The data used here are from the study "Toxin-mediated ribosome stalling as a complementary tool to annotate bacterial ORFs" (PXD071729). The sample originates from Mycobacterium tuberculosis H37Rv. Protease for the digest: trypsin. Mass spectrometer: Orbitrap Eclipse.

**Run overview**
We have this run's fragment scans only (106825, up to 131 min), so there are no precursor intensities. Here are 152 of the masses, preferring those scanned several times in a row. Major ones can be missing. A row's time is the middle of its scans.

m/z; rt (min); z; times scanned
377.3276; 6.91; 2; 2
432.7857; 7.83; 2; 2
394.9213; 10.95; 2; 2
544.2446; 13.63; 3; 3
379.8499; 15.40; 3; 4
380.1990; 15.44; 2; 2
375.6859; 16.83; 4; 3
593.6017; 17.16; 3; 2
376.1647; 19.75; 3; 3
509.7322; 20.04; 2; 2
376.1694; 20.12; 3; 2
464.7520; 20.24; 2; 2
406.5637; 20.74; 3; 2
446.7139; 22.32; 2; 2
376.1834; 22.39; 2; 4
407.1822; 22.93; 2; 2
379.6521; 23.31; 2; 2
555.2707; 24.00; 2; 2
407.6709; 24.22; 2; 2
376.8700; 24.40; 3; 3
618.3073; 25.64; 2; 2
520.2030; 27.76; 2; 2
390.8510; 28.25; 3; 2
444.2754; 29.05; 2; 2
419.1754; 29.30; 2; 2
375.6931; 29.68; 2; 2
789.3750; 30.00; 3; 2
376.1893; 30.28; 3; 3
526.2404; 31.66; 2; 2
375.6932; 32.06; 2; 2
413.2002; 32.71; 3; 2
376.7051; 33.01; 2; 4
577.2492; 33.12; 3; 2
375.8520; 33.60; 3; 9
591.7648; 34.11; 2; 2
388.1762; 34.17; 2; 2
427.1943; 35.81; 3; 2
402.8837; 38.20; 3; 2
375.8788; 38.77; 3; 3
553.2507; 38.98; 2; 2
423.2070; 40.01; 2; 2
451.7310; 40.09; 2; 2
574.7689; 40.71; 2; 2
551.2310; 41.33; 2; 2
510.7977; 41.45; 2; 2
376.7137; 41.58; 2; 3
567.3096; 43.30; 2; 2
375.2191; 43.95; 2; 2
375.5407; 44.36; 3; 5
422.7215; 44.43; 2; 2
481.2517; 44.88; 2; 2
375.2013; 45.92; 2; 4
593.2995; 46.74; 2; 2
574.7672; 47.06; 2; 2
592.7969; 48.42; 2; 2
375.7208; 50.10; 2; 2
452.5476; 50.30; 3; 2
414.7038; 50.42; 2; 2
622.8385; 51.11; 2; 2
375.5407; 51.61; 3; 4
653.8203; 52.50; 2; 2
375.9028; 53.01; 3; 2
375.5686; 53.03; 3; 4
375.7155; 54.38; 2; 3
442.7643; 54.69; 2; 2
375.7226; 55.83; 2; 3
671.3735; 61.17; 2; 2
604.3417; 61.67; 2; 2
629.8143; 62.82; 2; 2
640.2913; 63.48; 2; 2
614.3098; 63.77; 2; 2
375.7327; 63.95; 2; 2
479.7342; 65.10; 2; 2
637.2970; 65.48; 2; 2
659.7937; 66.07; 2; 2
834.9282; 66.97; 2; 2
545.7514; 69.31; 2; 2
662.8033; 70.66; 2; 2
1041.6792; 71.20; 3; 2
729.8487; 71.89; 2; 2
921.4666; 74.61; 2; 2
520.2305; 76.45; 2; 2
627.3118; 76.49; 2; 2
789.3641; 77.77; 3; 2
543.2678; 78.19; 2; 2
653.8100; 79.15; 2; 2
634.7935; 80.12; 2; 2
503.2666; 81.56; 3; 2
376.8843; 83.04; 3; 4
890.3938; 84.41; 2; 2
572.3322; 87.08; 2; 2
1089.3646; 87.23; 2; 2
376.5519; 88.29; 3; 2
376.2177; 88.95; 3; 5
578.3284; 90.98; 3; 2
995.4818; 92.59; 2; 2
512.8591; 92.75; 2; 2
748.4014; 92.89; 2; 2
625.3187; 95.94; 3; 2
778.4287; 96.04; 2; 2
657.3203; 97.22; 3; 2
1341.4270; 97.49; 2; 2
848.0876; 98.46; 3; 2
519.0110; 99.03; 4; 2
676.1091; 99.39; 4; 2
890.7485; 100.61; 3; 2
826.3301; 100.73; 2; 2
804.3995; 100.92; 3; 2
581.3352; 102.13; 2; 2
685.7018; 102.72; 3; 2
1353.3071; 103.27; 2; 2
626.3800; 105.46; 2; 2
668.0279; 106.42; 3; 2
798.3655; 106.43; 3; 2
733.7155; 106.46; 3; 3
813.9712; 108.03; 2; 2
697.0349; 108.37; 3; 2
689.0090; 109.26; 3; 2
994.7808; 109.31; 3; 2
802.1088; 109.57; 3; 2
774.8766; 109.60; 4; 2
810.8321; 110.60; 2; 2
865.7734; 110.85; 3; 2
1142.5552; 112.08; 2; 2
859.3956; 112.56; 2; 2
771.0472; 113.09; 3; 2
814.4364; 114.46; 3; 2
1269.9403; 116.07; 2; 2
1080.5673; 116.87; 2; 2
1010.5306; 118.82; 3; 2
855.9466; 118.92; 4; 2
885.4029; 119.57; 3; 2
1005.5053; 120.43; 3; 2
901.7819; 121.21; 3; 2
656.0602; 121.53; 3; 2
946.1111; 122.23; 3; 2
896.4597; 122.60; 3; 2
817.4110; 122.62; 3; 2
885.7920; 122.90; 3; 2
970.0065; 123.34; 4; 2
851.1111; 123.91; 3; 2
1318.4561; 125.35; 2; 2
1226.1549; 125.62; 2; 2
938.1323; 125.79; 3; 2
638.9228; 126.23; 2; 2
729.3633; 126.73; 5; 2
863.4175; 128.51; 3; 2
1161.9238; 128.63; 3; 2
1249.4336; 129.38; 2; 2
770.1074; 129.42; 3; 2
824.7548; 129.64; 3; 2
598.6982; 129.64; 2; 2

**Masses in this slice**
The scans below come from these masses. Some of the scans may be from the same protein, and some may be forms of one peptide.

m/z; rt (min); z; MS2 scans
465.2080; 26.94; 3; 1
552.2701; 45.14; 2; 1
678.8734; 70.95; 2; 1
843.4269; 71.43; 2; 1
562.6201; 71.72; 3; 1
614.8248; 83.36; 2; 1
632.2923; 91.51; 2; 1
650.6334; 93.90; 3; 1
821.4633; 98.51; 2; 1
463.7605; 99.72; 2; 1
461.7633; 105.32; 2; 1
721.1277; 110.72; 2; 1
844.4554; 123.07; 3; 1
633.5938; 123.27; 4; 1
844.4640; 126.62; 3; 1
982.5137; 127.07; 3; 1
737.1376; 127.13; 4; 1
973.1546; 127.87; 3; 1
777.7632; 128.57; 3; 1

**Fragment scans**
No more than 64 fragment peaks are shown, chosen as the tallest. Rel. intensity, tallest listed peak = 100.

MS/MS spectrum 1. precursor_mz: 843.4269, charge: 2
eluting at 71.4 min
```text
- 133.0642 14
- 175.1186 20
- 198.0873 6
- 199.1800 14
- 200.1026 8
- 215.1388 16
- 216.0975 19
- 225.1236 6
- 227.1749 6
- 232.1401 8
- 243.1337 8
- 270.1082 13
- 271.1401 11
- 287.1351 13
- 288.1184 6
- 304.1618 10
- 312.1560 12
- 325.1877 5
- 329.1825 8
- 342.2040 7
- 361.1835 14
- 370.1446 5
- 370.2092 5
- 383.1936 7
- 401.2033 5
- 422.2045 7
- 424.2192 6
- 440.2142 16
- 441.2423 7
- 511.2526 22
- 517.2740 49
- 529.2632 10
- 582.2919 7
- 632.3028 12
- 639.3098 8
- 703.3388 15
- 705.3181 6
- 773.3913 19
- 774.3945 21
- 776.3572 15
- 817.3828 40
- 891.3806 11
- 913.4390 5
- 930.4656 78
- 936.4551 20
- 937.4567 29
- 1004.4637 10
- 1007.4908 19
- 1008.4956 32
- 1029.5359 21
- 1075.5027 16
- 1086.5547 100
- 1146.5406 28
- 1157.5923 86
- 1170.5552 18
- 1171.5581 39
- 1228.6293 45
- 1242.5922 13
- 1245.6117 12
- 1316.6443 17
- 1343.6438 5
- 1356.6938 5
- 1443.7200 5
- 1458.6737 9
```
Proposed peptide: ELSQAAGVLNADGVADR, 0.99
Marked peaks: 1086.5547 (y11+) | 1157.5923 (y12+) | 930.4656 (y9+) | 517.2740 (y5+) | 1228.6293 (y13+) | 817.3828 (y8+) | 511.2526 (b5-H2O+) | 1029.5359 (y10+) | 175.1186 (y1+) | 216.0975 (SQ internal) | 440.2142 (b4-H2O+) | 215.1388 (a2+) | 703.3388 (y7+) | 361.1835 (y3+) | 287.1351 (SQA internal) | 632.3028 (y6+) | 312.1560 (b3-H2O+) | 271.1401 (QAA internal) | 529.2632 (b5+) | 200.1026 (QA internal) | 329.1825 (LSQ internal) | 243.1337 (b2+) | 639.3098 (b7-H2O+) | 582.2919 (b6-H2O+) | 225.1236 (b2-H2O+) | 198.0873 (SQ-H2O internal) | 1443.7200 (y15+) | 913.4390 (y9-NH3+) | 1356.6938 (y14+)

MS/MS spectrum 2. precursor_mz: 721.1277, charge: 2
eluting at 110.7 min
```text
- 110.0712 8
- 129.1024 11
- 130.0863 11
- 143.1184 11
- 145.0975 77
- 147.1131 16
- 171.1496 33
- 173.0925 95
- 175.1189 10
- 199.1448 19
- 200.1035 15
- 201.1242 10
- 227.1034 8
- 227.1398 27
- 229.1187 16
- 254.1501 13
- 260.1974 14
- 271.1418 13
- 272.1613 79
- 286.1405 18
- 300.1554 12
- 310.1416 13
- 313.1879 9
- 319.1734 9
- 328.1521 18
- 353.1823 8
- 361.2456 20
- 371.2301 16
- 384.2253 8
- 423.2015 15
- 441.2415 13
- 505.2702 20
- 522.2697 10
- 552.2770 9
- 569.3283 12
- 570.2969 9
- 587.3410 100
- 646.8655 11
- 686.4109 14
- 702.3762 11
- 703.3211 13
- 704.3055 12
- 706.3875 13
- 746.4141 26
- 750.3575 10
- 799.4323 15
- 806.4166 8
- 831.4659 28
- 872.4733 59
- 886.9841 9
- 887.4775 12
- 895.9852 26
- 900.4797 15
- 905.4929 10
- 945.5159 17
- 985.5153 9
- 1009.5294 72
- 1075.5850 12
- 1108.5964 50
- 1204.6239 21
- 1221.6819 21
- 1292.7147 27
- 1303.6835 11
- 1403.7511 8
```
Proposed peptide: none found
Several fragments fit a peptide of similar m/z: TAVVEGLAQAIVHGEVPETLK/3 at m/z 721.07, with 147.1131 (y1+) | 173.0925 (b2+) | 260.1974 (y2+) | 272.1613 (b3+) | 361.2456 (y3+) | 371.2301 (b4+) | 587.3410 (y5+) | 686.4109 (y6+) | 872.4733 (y8+) | 1009.5294 (y9+) | 1108.5964 (y10+) | 1221.6819 (y11+) | 1292.7147 (y12+)

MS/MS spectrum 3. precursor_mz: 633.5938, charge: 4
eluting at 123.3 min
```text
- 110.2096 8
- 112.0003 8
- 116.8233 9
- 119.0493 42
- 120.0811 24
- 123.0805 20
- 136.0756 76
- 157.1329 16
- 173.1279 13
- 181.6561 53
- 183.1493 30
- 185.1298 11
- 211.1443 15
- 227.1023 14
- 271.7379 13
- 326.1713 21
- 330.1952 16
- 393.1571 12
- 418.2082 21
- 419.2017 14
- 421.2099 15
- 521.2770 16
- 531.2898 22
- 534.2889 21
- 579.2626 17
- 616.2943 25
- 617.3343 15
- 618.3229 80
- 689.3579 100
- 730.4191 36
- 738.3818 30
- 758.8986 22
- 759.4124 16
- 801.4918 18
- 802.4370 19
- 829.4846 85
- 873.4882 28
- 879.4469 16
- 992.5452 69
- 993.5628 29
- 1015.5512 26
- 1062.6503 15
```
Proposed peptide: LPPPEPVVYPLDQAAAAIASLENR, 0.99
Marked peaks: 689.3579 (y6+) | 829.4846 (b8+) | 618.3229 (y5+) | 136.0756 (imm(Y)) | 992.5452 (b9+) | 730.4191 (b7+) | 183.1493 (a2+) | 873.4882 (y8+) | 1015.5512 (y10+) | 531.2898 (y4+) | 326.1713 (EPV internal) | 534.2889 (b5+) | 418.2082 (y3+) | 802.4370 (y7+) | 801.4918 (a8+) | 157.1329 (AI-CO internal) | 211.1443 (b2+) | 617.3343 (PPPEPV internal) | 421.2099 (PPPE internal) | 227.1023 (PE internal) | 185.1298 (AI internal)

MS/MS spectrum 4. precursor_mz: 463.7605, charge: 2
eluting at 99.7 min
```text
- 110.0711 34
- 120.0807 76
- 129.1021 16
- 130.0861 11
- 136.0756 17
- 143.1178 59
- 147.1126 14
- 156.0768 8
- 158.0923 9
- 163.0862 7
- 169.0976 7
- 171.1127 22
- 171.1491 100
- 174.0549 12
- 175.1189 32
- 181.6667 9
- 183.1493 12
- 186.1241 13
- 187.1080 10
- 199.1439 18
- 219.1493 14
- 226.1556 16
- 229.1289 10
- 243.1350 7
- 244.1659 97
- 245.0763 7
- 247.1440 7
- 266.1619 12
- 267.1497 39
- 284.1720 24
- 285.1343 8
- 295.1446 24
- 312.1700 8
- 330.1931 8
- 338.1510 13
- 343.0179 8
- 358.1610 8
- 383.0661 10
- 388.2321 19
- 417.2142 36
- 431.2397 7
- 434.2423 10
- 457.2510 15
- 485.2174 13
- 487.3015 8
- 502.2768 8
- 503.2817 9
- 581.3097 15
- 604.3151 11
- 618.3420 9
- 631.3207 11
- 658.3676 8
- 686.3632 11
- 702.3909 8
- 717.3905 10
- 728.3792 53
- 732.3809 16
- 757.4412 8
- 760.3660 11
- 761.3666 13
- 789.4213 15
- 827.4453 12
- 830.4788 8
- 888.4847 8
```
Proposed peptide: VVFFW[Trp->Kynurenin]PK, 0.90
Marked peaks: 171.1491 (a2+) | 244.1659 (y2+) | 120.0807 (imm(F)) | 728.3792 (y5+) | 417.2142 (y3-NH3+) | 199.1439 (b2+) | 226.1556 (y2-H2O+) | 129.1021 (y1-H2O+) | 581.3097 (y4+) | 147.1126 (y1+) | 485.2174 (FFW[Trp->Kynurenin] internal) | 827.4453 (y6+) | 130.0861 (y1-NH3+) | 434.2423 (y3+)

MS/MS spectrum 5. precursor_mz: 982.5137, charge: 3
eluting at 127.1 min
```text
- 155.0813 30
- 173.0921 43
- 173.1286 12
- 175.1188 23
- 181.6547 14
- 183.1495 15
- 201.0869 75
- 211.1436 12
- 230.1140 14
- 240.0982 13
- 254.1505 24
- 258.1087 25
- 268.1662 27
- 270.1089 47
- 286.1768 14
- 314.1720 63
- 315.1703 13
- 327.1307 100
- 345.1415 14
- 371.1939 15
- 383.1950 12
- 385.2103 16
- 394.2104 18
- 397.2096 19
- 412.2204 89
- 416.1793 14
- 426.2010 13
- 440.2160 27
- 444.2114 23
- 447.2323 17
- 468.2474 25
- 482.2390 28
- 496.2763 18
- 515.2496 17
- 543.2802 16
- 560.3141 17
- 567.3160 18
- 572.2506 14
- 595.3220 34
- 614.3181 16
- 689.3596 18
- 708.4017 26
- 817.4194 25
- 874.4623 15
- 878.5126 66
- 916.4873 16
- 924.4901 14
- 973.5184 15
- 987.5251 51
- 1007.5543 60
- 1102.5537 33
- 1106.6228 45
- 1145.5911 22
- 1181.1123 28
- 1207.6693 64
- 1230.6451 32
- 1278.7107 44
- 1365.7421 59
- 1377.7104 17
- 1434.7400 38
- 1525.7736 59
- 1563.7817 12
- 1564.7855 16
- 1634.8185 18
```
Proposed peptide: AELATVAGATDVVLAEGFKDAVQELTNGR, 0.99
Marked peaks: 201.0869 (b2+) | 314.1720 (b3+) | 987.5251 (y9+) | 173.0921 (a2+) | 1434.7400 (y13+) | 1102.5537 (y10+) | 1230.6451 (y11+) | 1181.1123 (y23++) | 817.4194 (y7+) | 258.1087 (AEG internal) | 468.2474 (b5-H2O+) | 175.1188 (y1+) | 1145.5911 (y22++) | 689.3596 (y6+) | 1634.8185 (y15+) | 567.3160 (b6-H2O+) | 1377.7104 (y12+) | 447.2323 (y4+) | 560.3141 (y5+) | 385.2103 (b4+) | 1564.7855 (y14+ iso1) | 916.4873 (y8+) | 973.5184 (y18++) | 371.1939 (QEL internal) | 874.4623 (y16++) | 230.1140 (GAT internal) | 345.1415 (GATD internal) | 286.1768 (a3+) | 240.0982 (AEG-H2O internal) | 1563.7817 (y14+)

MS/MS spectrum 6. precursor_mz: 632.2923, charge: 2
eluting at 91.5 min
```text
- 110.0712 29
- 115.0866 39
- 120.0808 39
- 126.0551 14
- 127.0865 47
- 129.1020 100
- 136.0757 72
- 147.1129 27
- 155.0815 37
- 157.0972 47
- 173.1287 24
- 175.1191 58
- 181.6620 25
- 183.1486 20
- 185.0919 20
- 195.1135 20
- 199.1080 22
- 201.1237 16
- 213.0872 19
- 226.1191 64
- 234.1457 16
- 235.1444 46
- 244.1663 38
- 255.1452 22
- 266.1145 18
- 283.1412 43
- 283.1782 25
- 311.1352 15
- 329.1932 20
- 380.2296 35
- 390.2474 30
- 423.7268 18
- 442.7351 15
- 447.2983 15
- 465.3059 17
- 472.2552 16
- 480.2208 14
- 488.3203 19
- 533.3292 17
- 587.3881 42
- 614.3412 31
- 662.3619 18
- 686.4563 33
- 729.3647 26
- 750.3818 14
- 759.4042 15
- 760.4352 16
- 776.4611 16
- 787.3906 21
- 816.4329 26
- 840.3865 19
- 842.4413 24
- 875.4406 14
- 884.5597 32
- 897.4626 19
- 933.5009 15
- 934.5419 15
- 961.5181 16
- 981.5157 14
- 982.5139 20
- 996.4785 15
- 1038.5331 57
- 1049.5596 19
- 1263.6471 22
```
Proposed peptide: none found
Several fragments fit a peptide of similar m/z: AKVEKDPENPTVVLTVR/3 at m/z 632.36, with 175.1191 (y1+) | 488.3203 (y4+) | 587.3881 (y5+) | 686.4563 (y6+) | 884.5597 (y8+) | 897.4626 (b8+)

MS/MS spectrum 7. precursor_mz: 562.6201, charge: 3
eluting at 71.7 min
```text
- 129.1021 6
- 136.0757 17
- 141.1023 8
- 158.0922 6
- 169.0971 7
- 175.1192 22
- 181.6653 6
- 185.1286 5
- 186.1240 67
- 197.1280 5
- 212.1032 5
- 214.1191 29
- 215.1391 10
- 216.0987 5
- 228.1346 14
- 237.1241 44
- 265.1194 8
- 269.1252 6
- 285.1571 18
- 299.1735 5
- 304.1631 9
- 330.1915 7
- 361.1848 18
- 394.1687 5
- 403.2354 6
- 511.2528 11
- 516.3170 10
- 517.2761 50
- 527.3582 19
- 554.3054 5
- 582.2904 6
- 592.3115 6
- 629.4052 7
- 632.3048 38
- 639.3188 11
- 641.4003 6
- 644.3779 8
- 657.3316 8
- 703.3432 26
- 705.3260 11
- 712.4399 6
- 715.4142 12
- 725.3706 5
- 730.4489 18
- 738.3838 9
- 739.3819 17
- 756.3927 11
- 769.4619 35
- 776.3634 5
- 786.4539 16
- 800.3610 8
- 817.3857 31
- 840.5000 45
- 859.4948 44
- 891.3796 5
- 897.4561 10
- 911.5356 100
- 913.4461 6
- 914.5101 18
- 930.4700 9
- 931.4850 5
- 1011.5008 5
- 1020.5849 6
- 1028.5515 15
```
Same neutral mass as scan 1, in a different charge state and at about the same time. Shared peaks include that scan's y1+, y3+, y5+, y6+, y7+, y8+ and y9+.
Proposed peptide: ELSQAAGVLNADGVADR, 0.99
Marked peaks: 517.2761 (y5+) | 632.3048 (y6+) | 817.3857 (y8+) | 703.3432 (y7+) | 175.1192 (y1+) | 361.1848 (y3+) | 228.1346 (AGV internal) | 756.3927 (b8+) | 511.2528 (b5-H2O+) | 639.3188 (b7-H2O+) | 215.1391 (a2+) | 738.3838 (b8-H2O+) | 930.4700 (y9+) | 800.3610 (y8-NH3+) | 582.2904 (b6-H2O+) | 158.0922 (y1-NH3+) | 913.4461 (y9-NH3+) | 299.1735 (LNA internal)

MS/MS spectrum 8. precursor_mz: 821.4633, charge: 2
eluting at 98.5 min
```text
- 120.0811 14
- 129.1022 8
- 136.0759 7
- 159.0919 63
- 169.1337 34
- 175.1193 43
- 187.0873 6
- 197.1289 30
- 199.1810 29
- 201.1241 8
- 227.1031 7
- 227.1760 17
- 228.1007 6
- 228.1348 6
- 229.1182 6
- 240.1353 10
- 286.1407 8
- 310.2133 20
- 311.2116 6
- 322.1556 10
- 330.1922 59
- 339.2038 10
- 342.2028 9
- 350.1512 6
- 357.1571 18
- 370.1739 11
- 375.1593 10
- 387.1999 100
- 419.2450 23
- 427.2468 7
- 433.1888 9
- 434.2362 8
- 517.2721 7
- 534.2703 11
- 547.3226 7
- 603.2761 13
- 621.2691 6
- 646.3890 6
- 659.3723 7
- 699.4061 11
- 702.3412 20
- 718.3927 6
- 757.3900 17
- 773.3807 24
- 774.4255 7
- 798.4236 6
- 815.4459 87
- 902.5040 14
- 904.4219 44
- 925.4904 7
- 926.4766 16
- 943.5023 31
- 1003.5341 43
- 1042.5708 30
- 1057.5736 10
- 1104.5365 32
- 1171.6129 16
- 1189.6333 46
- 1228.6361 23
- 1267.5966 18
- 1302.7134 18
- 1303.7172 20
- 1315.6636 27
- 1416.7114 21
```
Proposed peptide: AAPVLWTQQVLTTGR isolated at M+1, 0.99
Marked peaks: 159.0919 (imm(W)) | 1189.6333 (y10+) | 175.1193 (y1+) | 310.2133 (PVL internal) | 1303.7172 (y11+ iso1) | 1302.7134 (y11+) | 1171.6129 (y10-H2O+) | 902.5040 (y8+) | 339.2038 (b4+) | 240.1353 (b3+) | 434.2362 (y4+) | 547.3226 (y5+) | 646.3890 (y6+)

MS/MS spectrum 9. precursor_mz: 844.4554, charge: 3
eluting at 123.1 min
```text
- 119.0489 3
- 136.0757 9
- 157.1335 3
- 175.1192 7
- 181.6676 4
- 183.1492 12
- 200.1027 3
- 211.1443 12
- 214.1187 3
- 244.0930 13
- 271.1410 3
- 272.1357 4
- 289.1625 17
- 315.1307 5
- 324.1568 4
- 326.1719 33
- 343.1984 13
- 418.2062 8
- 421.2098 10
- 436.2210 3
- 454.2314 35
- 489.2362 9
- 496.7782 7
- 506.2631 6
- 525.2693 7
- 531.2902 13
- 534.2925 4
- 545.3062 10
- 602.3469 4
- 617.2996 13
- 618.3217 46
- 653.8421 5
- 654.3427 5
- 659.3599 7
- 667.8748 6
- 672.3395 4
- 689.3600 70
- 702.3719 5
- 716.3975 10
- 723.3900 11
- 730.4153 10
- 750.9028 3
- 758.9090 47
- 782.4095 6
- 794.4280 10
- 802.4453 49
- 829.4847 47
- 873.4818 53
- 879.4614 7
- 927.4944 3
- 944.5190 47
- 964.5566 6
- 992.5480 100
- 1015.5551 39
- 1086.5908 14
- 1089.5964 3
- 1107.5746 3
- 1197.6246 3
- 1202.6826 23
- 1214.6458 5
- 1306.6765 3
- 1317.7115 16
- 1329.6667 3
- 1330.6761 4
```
The same neutral mass as scan 3, in a different charge state and at about the same time. Shared peaks include that scan's b9+, y3+, y4+, y5+, y6+, y7+, y8+ and y10+.
Proposed peptide: LPPPEPVVYPLDQAAAAIASLENR, 0.98
Marked peaks: 992.5480 (b9+) | 689.3600 (y6+) | 873.4818 (y8+) | 802.4453 (y7+) | 829.4847 (b8+) | 944.5190 (y9+) | 618.3217 (y5+) | 1015.5551 (y10+) | 454.2314 (PLDQ internal) | 326.1719 (EPV internal) | 1202.6826 (b11+) | 289.1625 (y2+) | 1317.7115 (b12+) | 1086.5908 (y11+) | 343.1984 (AIAS internal) | 531.2902 (y4+) | 244.0930 (DQ internal) | 211.1443 (b2+) | 183.1492 (a2+) | 730.4153 (b7+) | 421.2098 (PPPE internal) | 489.2362 (YPLD internal) | 136.0757 (imm(Y)) | 418.2062 (y3+) | 175.1192 (y1+) | 525.2693 (PLDQA internal) | 964.5566 (a9+) | 1214.6458 (y12+) | 315.1307 (DQA internal) | 272.1357 (y2-NH3+) | 534.2925 (b5+) | 324.1568 (PPE internal) | 1330.6761 (y13+ iso1) | 271.1410 (QAA internal) | 1197.6246 (y12-NH3+) | 927.4944 (y9-NH3+) | 200.1027 (QA internal) | 1089.5964 (b10+) | 214.1187 (AAA internal) | 1329.6667 (y13+)

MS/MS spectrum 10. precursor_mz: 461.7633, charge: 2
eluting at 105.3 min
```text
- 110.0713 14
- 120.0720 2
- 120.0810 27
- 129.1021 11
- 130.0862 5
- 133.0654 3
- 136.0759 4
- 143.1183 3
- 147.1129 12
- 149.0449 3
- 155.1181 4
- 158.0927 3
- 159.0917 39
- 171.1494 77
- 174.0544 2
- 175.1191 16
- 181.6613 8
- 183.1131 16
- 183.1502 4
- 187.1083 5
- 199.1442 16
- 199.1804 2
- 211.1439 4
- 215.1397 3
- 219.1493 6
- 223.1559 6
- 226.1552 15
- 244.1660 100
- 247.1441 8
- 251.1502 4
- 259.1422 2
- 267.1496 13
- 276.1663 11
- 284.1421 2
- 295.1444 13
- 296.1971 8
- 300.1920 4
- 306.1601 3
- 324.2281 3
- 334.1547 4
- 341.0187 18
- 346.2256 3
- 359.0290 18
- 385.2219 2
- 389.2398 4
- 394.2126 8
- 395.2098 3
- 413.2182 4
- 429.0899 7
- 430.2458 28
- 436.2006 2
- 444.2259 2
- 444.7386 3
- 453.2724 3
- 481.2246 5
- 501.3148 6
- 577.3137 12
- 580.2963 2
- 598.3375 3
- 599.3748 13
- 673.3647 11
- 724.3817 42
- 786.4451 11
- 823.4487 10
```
Relative to scan 4, this peptide measures about 3.99 Da lighter. The peaks in common include that scan's b2+, y1+ and y2+. Moved by the same mass: that scan's y3+ to 430.2458, y4+ to 577.3137, y5+ to 724.3817, y6+ to 823.4487.
Proposed peptide: VVFFWPK, 0.99
Marked peaks: 244.1660 (y2+) | 171.1494 (a2+) | 724.3817 (y5+) | 159.0917 (imm(W)) | 430.2458 (y3+) | 120.0810 (imm(F)) | 199.1442 (b2+) | 226.1552 (y2-H2O+) | 295.1444 (FF internal) | 267.1496 (FF-CO internal) | 147.1129 (y1+) | 577.3137 (y4+) | 129.1021 (y1-H2O+) | 823.4487 (y6+) | 247.1441 (VF internal) | 394.2126 (VFF internal) | 219.1493 (VF-CO internal) | 130.0862 (y1-NH3+) | 481.2246 (FFW internal) | 413.2182 (y3-NH3+) | 334.1547 (FW internal) | 306.1601 (FW-CO internal) | 284.1421 (WP internal) | 580.2963 (VFFW internal)

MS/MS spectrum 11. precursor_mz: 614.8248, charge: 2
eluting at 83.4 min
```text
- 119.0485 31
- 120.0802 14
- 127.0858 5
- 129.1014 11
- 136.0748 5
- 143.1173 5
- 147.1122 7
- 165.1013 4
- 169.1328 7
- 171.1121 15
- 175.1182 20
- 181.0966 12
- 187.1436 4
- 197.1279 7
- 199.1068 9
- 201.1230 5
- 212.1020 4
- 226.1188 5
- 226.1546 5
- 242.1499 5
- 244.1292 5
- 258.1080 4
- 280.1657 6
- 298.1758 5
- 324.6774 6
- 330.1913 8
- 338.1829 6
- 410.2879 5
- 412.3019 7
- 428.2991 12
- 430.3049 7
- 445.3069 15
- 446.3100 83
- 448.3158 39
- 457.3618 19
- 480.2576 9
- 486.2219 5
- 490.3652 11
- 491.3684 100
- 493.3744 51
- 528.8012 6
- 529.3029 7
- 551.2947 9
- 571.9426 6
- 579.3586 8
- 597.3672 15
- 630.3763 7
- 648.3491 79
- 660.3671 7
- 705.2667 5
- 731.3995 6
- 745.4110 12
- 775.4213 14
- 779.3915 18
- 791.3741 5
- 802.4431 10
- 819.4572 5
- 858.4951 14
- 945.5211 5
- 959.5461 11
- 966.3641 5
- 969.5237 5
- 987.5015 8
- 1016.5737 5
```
Proposed peptide: GDPTLDAGELLK, 0.90
Marked peaks: 858.4951 (y8+) | 745.4110 (y7+) | 129.1014 (y1-H2O+) | 959.5461 (y9+) | 630.3763 (y6+) | 147.1122 (y1+) | 529.3029 (y10++ iso1) | 528.8012 (y10++)
Probably co-isolated: FC[Carbamidomethyl]GAEGTENVMPASAFR/3 at m/z 615.28, with 175.1182 (y1+) | 480.2576 (y4+) | 551.2947 (y5+) | 648.3491 (y6+) | 779.3915 (y7+) | 966.3641 (b9+)

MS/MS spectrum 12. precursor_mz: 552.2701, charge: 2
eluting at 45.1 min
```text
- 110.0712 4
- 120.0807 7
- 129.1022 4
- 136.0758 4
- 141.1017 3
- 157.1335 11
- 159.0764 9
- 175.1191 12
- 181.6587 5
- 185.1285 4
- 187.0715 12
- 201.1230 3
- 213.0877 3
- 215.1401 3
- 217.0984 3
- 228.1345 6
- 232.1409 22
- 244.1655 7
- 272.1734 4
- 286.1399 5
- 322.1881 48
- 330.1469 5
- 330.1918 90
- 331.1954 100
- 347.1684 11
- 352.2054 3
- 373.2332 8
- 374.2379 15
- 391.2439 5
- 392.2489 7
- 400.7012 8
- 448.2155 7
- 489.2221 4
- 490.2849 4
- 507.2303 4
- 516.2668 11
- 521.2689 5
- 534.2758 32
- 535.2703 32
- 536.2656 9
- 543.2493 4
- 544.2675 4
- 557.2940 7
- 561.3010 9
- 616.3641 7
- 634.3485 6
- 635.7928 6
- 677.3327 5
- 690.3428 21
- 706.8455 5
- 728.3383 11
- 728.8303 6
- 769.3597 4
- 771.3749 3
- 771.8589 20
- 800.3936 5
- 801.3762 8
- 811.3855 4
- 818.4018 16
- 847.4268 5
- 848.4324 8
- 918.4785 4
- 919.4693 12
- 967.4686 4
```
Proposed peptide: DAVQELTN[Deamidated]GR, 0.99
Marked peaks: 232.1409 (y2+) | 690.3428 (y6+) | 818.4018 (y7+) | 175.1191 (y1+) | 187.0715 (b2+) | 347.1684 (y3+) | 159.0764 (a2+) | 561.3010 (y5+) | 801.3762 (y7-NH3+) | 400.7012 (y7-H2O++) | 448.2155 (y4+) | 286.1399 (b3+) | 800.3936 (y7-H2O+)

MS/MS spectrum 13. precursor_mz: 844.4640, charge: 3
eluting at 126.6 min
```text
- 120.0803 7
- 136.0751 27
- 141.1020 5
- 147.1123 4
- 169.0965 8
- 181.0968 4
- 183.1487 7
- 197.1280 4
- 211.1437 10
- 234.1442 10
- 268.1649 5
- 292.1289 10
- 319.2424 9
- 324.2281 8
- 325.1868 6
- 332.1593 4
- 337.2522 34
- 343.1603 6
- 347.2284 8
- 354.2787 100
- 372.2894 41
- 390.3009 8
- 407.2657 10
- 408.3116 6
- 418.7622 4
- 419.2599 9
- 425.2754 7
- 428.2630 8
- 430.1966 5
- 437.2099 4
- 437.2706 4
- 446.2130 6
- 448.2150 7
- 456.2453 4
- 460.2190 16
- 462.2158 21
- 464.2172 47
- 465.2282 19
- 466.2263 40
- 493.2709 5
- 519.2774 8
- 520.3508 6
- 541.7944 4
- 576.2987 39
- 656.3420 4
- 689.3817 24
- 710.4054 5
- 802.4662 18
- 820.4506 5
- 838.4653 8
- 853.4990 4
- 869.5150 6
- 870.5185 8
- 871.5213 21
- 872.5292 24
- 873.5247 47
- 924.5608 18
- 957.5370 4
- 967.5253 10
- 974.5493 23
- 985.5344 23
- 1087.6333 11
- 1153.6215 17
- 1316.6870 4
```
Proposed peptide: PLLTIGDQFPAYQLTALIGGDLSK, 0.99
Marked peaks: 576.2987 (y6+) | 136.0751 (imm(Y)) | 689.3817 (y7+) | 985.5344 (b9+) | 974.5493 (y10+) | 802.4662 (y8+) | 1153.6215 (b11+) | 460.2190 (PAYQ internal) | 1087.6333 (y11+) | 234.1442 (y2+) | 407.2657 (b4-H2O+) | 967.5253 (b9-H2O+) | 211.1437 (b2+) | 838.4653 (b8+) | 324.2281 (b3+) | 519.2774 (y5+) | 347.2284 (y3+) | 120.0803 (imm(F)) | 183.1487 (a2+) | 425.2754 (b4+) | 520.3508 (b5-H2O+) | 343.1603 (IGGD internal) | 820.4506 (b8-H2O+) | 710.4054 (b7+) | 332.1593 (PAY internal) | 957.5370 (a9+) | 1316.6870 (b12+) | 147.1123 (y1+)

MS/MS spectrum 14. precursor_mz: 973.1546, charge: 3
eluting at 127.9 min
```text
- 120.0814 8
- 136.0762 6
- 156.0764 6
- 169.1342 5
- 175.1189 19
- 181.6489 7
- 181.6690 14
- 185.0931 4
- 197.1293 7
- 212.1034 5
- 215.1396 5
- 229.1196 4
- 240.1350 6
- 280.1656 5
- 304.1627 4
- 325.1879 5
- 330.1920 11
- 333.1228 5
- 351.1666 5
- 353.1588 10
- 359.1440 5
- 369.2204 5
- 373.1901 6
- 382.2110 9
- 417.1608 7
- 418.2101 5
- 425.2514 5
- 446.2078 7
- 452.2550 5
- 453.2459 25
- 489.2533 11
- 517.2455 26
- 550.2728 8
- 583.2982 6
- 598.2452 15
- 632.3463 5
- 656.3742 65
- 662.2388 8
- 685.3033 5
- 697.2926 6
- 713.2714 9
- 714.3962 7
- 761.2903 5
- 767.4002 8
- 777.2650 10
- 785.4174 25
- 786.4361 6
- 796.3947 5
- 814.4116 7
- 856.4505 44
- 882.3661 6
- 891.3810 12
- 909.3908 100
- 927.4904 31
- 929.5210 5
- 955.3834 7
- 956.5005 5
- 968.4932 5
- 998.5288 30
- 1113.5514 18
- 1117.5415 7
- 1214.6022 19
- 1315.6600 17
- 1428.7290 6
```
Proposed peptide: GAGM[Oxidation]LAPSLATMLC[Carbamidomethyl]VLTTDAAAEPAALER, 0.99
Marked peaks: 656.3742 (y6+) | 856.4505 (y8+) | 927.4904 (y9+) | 998.5288 (y10+) | 517.2455 (b6+) | 453.2459 (b6-CH4SO+) | 785.4174 (y7+) | 1214.6022 (y12+) | 175.1189 (y1+) | 1113.5514 (y11+) | 1315.6600 (y13+) | 489.2533 (a6+) | 382.2110 (b5-CH4SO+) | 767.4002 (y7-H2O+) | 1117.5415 (b12+) | 446.2078 (b5+) | 814.4116 (b9+) | 197.1293 (LT-H2O internal) | 373.1901 (LC[Carbamidomethyl]V internal) | 1428.7290 (y14+) | 240.1350 (PAA internal) | 215.1396 (LT internal) | 333.1228 (b4+) | 418.2101 (a5+) | 280.1656 (y5++) | 968.4932 (b11-H2O+) | 304.1627 (y2+) | 185.0931 (PS internal)

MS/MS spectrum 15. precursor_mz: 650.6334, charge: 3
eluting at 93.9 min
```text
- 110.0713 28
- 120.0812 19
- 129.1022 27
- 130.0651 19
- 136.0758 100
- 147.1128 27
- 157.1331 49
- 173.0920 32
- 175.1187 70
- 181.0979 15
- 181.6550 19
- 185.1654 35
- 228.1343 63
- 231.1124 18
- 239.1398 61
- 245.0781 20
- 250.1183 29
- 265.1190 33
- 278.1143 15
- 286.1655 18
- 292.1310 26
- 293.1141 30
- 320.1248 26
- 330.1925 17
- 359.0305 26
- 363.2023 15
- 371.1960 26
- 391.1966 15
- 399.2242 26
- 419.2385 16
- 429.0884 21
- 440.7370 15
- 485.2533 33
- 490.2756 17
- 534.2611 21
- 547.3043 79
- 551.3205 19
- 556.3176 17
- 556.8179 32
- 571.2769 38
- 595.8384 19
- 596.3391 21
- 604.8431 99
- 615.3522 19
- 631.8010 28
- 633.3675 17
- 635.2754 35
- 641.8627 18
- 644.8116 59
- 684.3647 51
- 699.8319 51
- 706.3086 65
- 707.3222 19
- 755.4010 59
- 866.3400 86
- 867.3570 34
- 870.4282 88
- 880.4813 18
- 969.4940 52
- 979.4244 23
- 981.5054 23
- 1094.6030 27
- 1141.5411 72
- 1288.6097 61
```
Proposed peptide: VLDALQSDELC[Carbamidomethyl]AC[Carbamidomethyl]NWR, 0.90
Marked peaks: 866.3400 (y6+) | 175.1187 (y1+) | 706.3086 (y5+) | 635.2754 (y4+) | 185.1654 (a2+) | 399.2242 (b4+) | 979.4244 (y7+)

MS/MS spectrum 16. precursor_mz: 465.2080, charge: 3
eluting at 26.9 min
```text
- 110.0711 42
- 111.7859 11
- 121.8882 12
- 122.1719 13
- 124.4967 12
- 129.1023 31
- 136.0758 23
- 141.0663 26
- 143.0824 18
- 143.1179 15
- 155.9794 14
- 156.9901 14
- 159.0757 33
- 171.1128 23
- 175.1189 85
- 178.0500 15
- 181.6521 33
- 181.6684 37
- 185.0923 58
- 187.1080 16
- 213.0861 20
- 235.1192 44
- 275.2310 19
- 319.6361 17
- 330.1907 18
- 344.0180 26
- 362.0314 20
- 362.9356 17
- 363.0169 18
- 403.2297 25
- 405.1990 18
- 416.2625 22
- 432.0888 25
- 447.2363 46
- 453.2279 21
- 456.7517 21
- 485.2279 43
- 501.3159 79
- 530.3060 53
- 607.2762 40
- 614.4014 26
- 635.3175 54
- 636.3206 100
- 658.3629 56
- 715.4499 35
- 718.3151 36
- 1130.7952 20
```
Proposed peptide: unassigned

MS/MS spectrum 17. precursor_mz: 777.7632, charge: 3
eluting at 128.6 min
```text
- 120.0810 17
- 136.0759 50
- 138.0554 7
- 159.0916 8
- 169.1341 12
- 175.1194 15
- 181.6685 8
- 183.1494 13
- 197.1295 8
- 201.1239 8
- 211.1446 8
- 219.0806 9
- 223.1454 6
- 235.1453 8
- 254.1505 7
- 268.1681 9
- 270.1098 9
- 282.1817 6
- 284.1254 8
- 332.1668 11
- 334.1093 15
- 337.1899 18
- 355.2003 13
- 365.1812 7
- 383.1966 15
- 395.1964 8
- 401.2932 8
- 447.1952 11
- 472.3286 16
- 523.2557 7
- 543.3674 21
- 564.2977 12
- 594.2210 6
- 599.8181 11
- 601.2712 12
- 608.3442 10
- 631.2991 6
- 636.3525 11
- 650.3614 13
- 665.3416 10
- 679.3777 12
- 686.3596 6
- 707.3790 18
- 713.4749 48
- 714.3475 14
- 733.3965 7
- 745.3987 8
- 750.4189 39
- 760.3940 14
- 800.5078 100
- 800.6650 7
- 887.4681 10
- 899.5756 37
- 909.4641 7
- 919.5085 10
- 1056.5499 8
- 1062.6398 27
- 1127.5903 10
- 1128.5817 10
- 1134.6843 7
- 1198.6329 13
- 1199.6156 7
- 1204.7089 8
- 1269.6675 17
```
Proposed peptide: EGPVPIAGTSFAAAYVSGLAALLR, 0.99
Marked peaks: 800.5078 (y8+) | 136.0759 (imm(Y)) | 713.4749 (y7+) | 899.5756 (y9+) | 1062.6398 (y10+) | 543.3674 (y5+) | 120.0810 (imm(F)) | 1269.6675 (b14+) | 472.3286 (y4+) | 383.1966 (b4+) | 175.1194 (y1+) | 355.2003 (a4+) | 183.1494 (PI-CO internal) | 1198.6329 (b13+) | 169.1341 (PV-CO internal) | 1127.5903 (b12+) | 1056.5499 (b11+) | 197.1295 (PV internal) | 211.1446 (PI internal) | 401.2932 (y3+) | 284.1254 (b3+) | 1204.7089 (y12+) | 365.1812 (b4-H2O+) | 254.1505 (GPV internal) | 909.4641 (b10+) | 282.1817 (PIA internal)

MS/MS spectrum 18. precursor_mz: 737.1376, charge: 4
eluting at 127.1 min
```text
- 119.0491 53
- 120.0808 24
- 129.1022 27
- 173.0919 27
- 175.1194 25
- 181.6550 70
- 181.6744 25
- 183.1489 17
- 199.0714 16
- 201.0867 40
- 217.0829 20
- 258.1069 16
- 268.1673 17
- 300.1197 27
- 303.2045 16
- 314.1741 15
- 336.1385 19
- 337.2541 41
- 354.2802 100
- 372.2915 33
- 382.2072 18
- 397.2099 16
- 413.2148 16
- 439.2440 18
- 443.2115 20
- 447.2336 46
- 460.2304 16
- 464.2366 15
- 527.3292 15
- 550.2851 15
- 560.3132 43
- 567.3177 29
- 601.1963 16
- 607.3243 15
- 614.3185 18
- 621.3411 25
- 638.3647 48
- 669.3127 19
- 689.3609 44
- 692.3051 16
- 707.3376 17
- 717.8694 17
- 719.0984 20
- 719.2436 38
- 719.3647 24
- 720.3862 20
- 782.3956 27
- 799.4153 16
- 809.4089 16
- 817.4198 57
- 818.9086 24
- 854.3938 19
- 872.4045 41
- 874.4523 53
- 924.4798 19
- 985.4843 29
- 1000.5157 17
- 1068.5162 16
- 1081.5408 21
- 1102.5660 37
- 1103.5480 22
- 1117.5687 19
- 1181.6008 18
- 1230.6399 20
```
The same neutral mass as scan 5, at another charge and at about the same time. Recurring here: that scan's y1+, y4+, y5+, y6+, y7+, y10+, y11+ and y16++.
Proposed peptide: AELATVAGATDVVLAEGFKDAVQELTNGR, 0.90
Marked peaks: 817.4198 (y7+) | 874.4523 (y16++) | 447.2336 (y4+) | 689.3609 (y6+) | 560.3132 (y5+) | 201.0867 (b2+) | 1102.5660 (y10+) | 567.3177 (b6-H2O+) | 173.0919 (a2+) | 782.3956 (y14++) | 175.1194 (y1+) | 120.0808 (imm(F)) | 1081.5408 (y20++) | 1230.6399 (y11+) | 717.8694 (y13++) | 258.1069 (AEG internal) | 809.4089 (y15-NH3++) | 799.4153 (y7-H2O+) | 314.1741 (b3+) | 607.3243 (y11-NH3++)

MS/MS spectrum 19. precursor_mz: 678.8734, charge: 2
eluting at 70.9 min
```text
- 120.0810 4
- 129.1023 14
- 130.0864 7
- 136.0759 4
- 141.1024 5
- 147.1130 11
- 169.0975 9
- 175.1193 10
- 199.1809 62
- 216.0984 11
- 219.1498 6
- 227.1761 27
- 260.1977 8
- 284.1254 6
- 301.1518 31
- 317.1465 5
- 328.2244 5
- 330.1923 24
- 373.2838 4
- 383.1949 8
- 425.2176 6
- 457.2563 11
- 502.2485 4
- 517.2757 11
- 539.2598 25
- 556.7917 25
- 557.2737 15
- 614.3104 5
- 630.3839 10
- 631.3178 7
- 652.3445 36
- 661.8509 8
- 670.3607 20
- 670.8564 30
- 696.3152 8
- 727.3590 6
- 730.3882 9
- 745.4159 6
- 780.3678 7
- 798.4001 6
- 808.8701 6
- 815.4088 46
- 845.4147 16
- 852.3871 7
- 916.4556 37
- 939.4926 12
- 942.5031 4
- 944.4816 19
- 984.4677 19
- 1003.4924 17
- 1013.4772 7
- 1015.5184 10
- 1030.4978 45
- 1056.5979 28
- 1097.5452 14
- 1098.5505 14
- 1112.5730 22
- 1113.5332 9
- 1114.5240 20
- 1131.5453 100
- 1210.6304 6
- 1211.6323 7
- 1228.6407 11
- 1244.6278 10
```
Relative to scan 11, the neutral mass is about 128.10 Da heavier. The peaks in common include that scan's y1+, y6+ and y7+.
Proposed peptide: KGDPTLDAGELLK, 0.99
Marked peaks: 301.1518 (b3+) | 670.8564 (precursor-NH3++ iso1) | 1056.5979 (y10+) | 670.3607 (precursor-NH3++) | 984.4677 (b10+) | 1098.5505 (b11+ iso1) | 1097.5452 (b11+) | 129.1023 (y1-H2O+) | 1228.6407 (y12+) | 147.1130 (y1+) | 630.3839 (y6+) | 169.0975 (b2-NH3+) | 260.1977 (y2+) | 130.0864 (y1-NH3+) | 1211.6323 (y12-NH3+) | 745.4159 (y7+) | 798.4001 (b8+) | 1210.6304 (b12+) | 727.3590 (b7+) | 284.1254 (b3-NH3+) | 373.2838 (y3+)
Probably co-isolated: ILTNTYINSYR/2 at m/z 679.36, with 175.1193 (y1+) | 227.1761 (b2+) | 328.2244 (b3+) | 425.2176 (y3+) | 539.2598 (y4+) | 652.3445 (y5+) | 815.4088 (y6+) | 916.4556 (y7+) | 1030.4978 (y8+) | 1131.5453 (y9+) | 1244.6278 (y10+)

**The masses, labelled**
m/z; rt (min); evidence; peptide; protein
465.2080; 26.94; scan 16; unknown; -
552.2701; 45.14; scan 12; DAVQELTN[Deamidated]GR; fadB4
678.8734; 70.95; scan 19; KGDPTLDAGELLK; ahpC
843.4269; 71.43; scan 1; ELSQAAGVLNADGVADR; ahpC
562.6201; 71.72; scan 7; ELSQAAGVLNADGVADR; ahpC
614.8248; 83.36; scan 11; GDPTLDAGELLK; ahpC
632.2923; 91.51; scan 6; unknown; -
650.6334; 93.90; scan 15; VLDALQSDELC[Carbamidomethyl]AC[Carbamidomethyl]NWR; ahpC
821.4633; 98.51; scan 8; AAPVLWTQQVLTTGR isolated at M+1; argJ
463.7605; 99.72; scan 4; VVFFW[Trp->Kynurenin]PK; ahpC
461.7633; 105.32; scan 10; VVFFWPK; ahpC
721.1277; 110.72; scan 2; unknown; -
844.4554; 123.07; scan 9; LPPPEPVVYPLDQAAAAIASLENR; fadB4
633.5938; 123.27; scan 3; LPPPEPVVYPLDQAAAAIASLENR; fadB4
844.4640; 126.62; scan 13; PLLTIGDQFPAYQLTALIGGDLSK; ahpC
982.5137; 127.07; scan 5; AELATVAGATDVVLAEGFKDAVQELTNGR; fadB4
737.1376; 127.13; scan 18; AELATVAGATDVVLAEGFKDAVQELTNGR; fadB4
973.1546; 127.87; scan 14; GAGM[Oxidation]LAPSLATMLC[Carbamidomethyl]VLTTDAAAEPAALER; argJ
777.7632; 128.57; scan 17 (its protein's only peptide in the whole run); EGPVPIAGTSFAAAYVSGLAALLR; mycP1 (rests on one peptide)

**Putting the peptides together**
- Scans 1, 4, 7, 10, 11, 13, 15 and 19: 6 peptides of Alkyl hydroperoxide reductase C (ahpC, P9WQB7). These scans cover residues 2-25, 49-55, 117-133 and 164-192 of its 195 residues.
- Scans 3, 5, 9, 12 and 18: 3 peptides of Probable NADPH quinone oxidoreductase FadB4 (NADPH:quinone reductase) (Zeta-crystallin) (fadB4, P95185). These scans cover residues 176-204 and 288-311 of its 323 residues.
- Scans 8 and 14: 2 peptides of Arginine biosynthesis bifunctional protein ArgJ (argJ, P9WPZ3). These scans cover residues 62-76 and 190-218 of its 404 residues.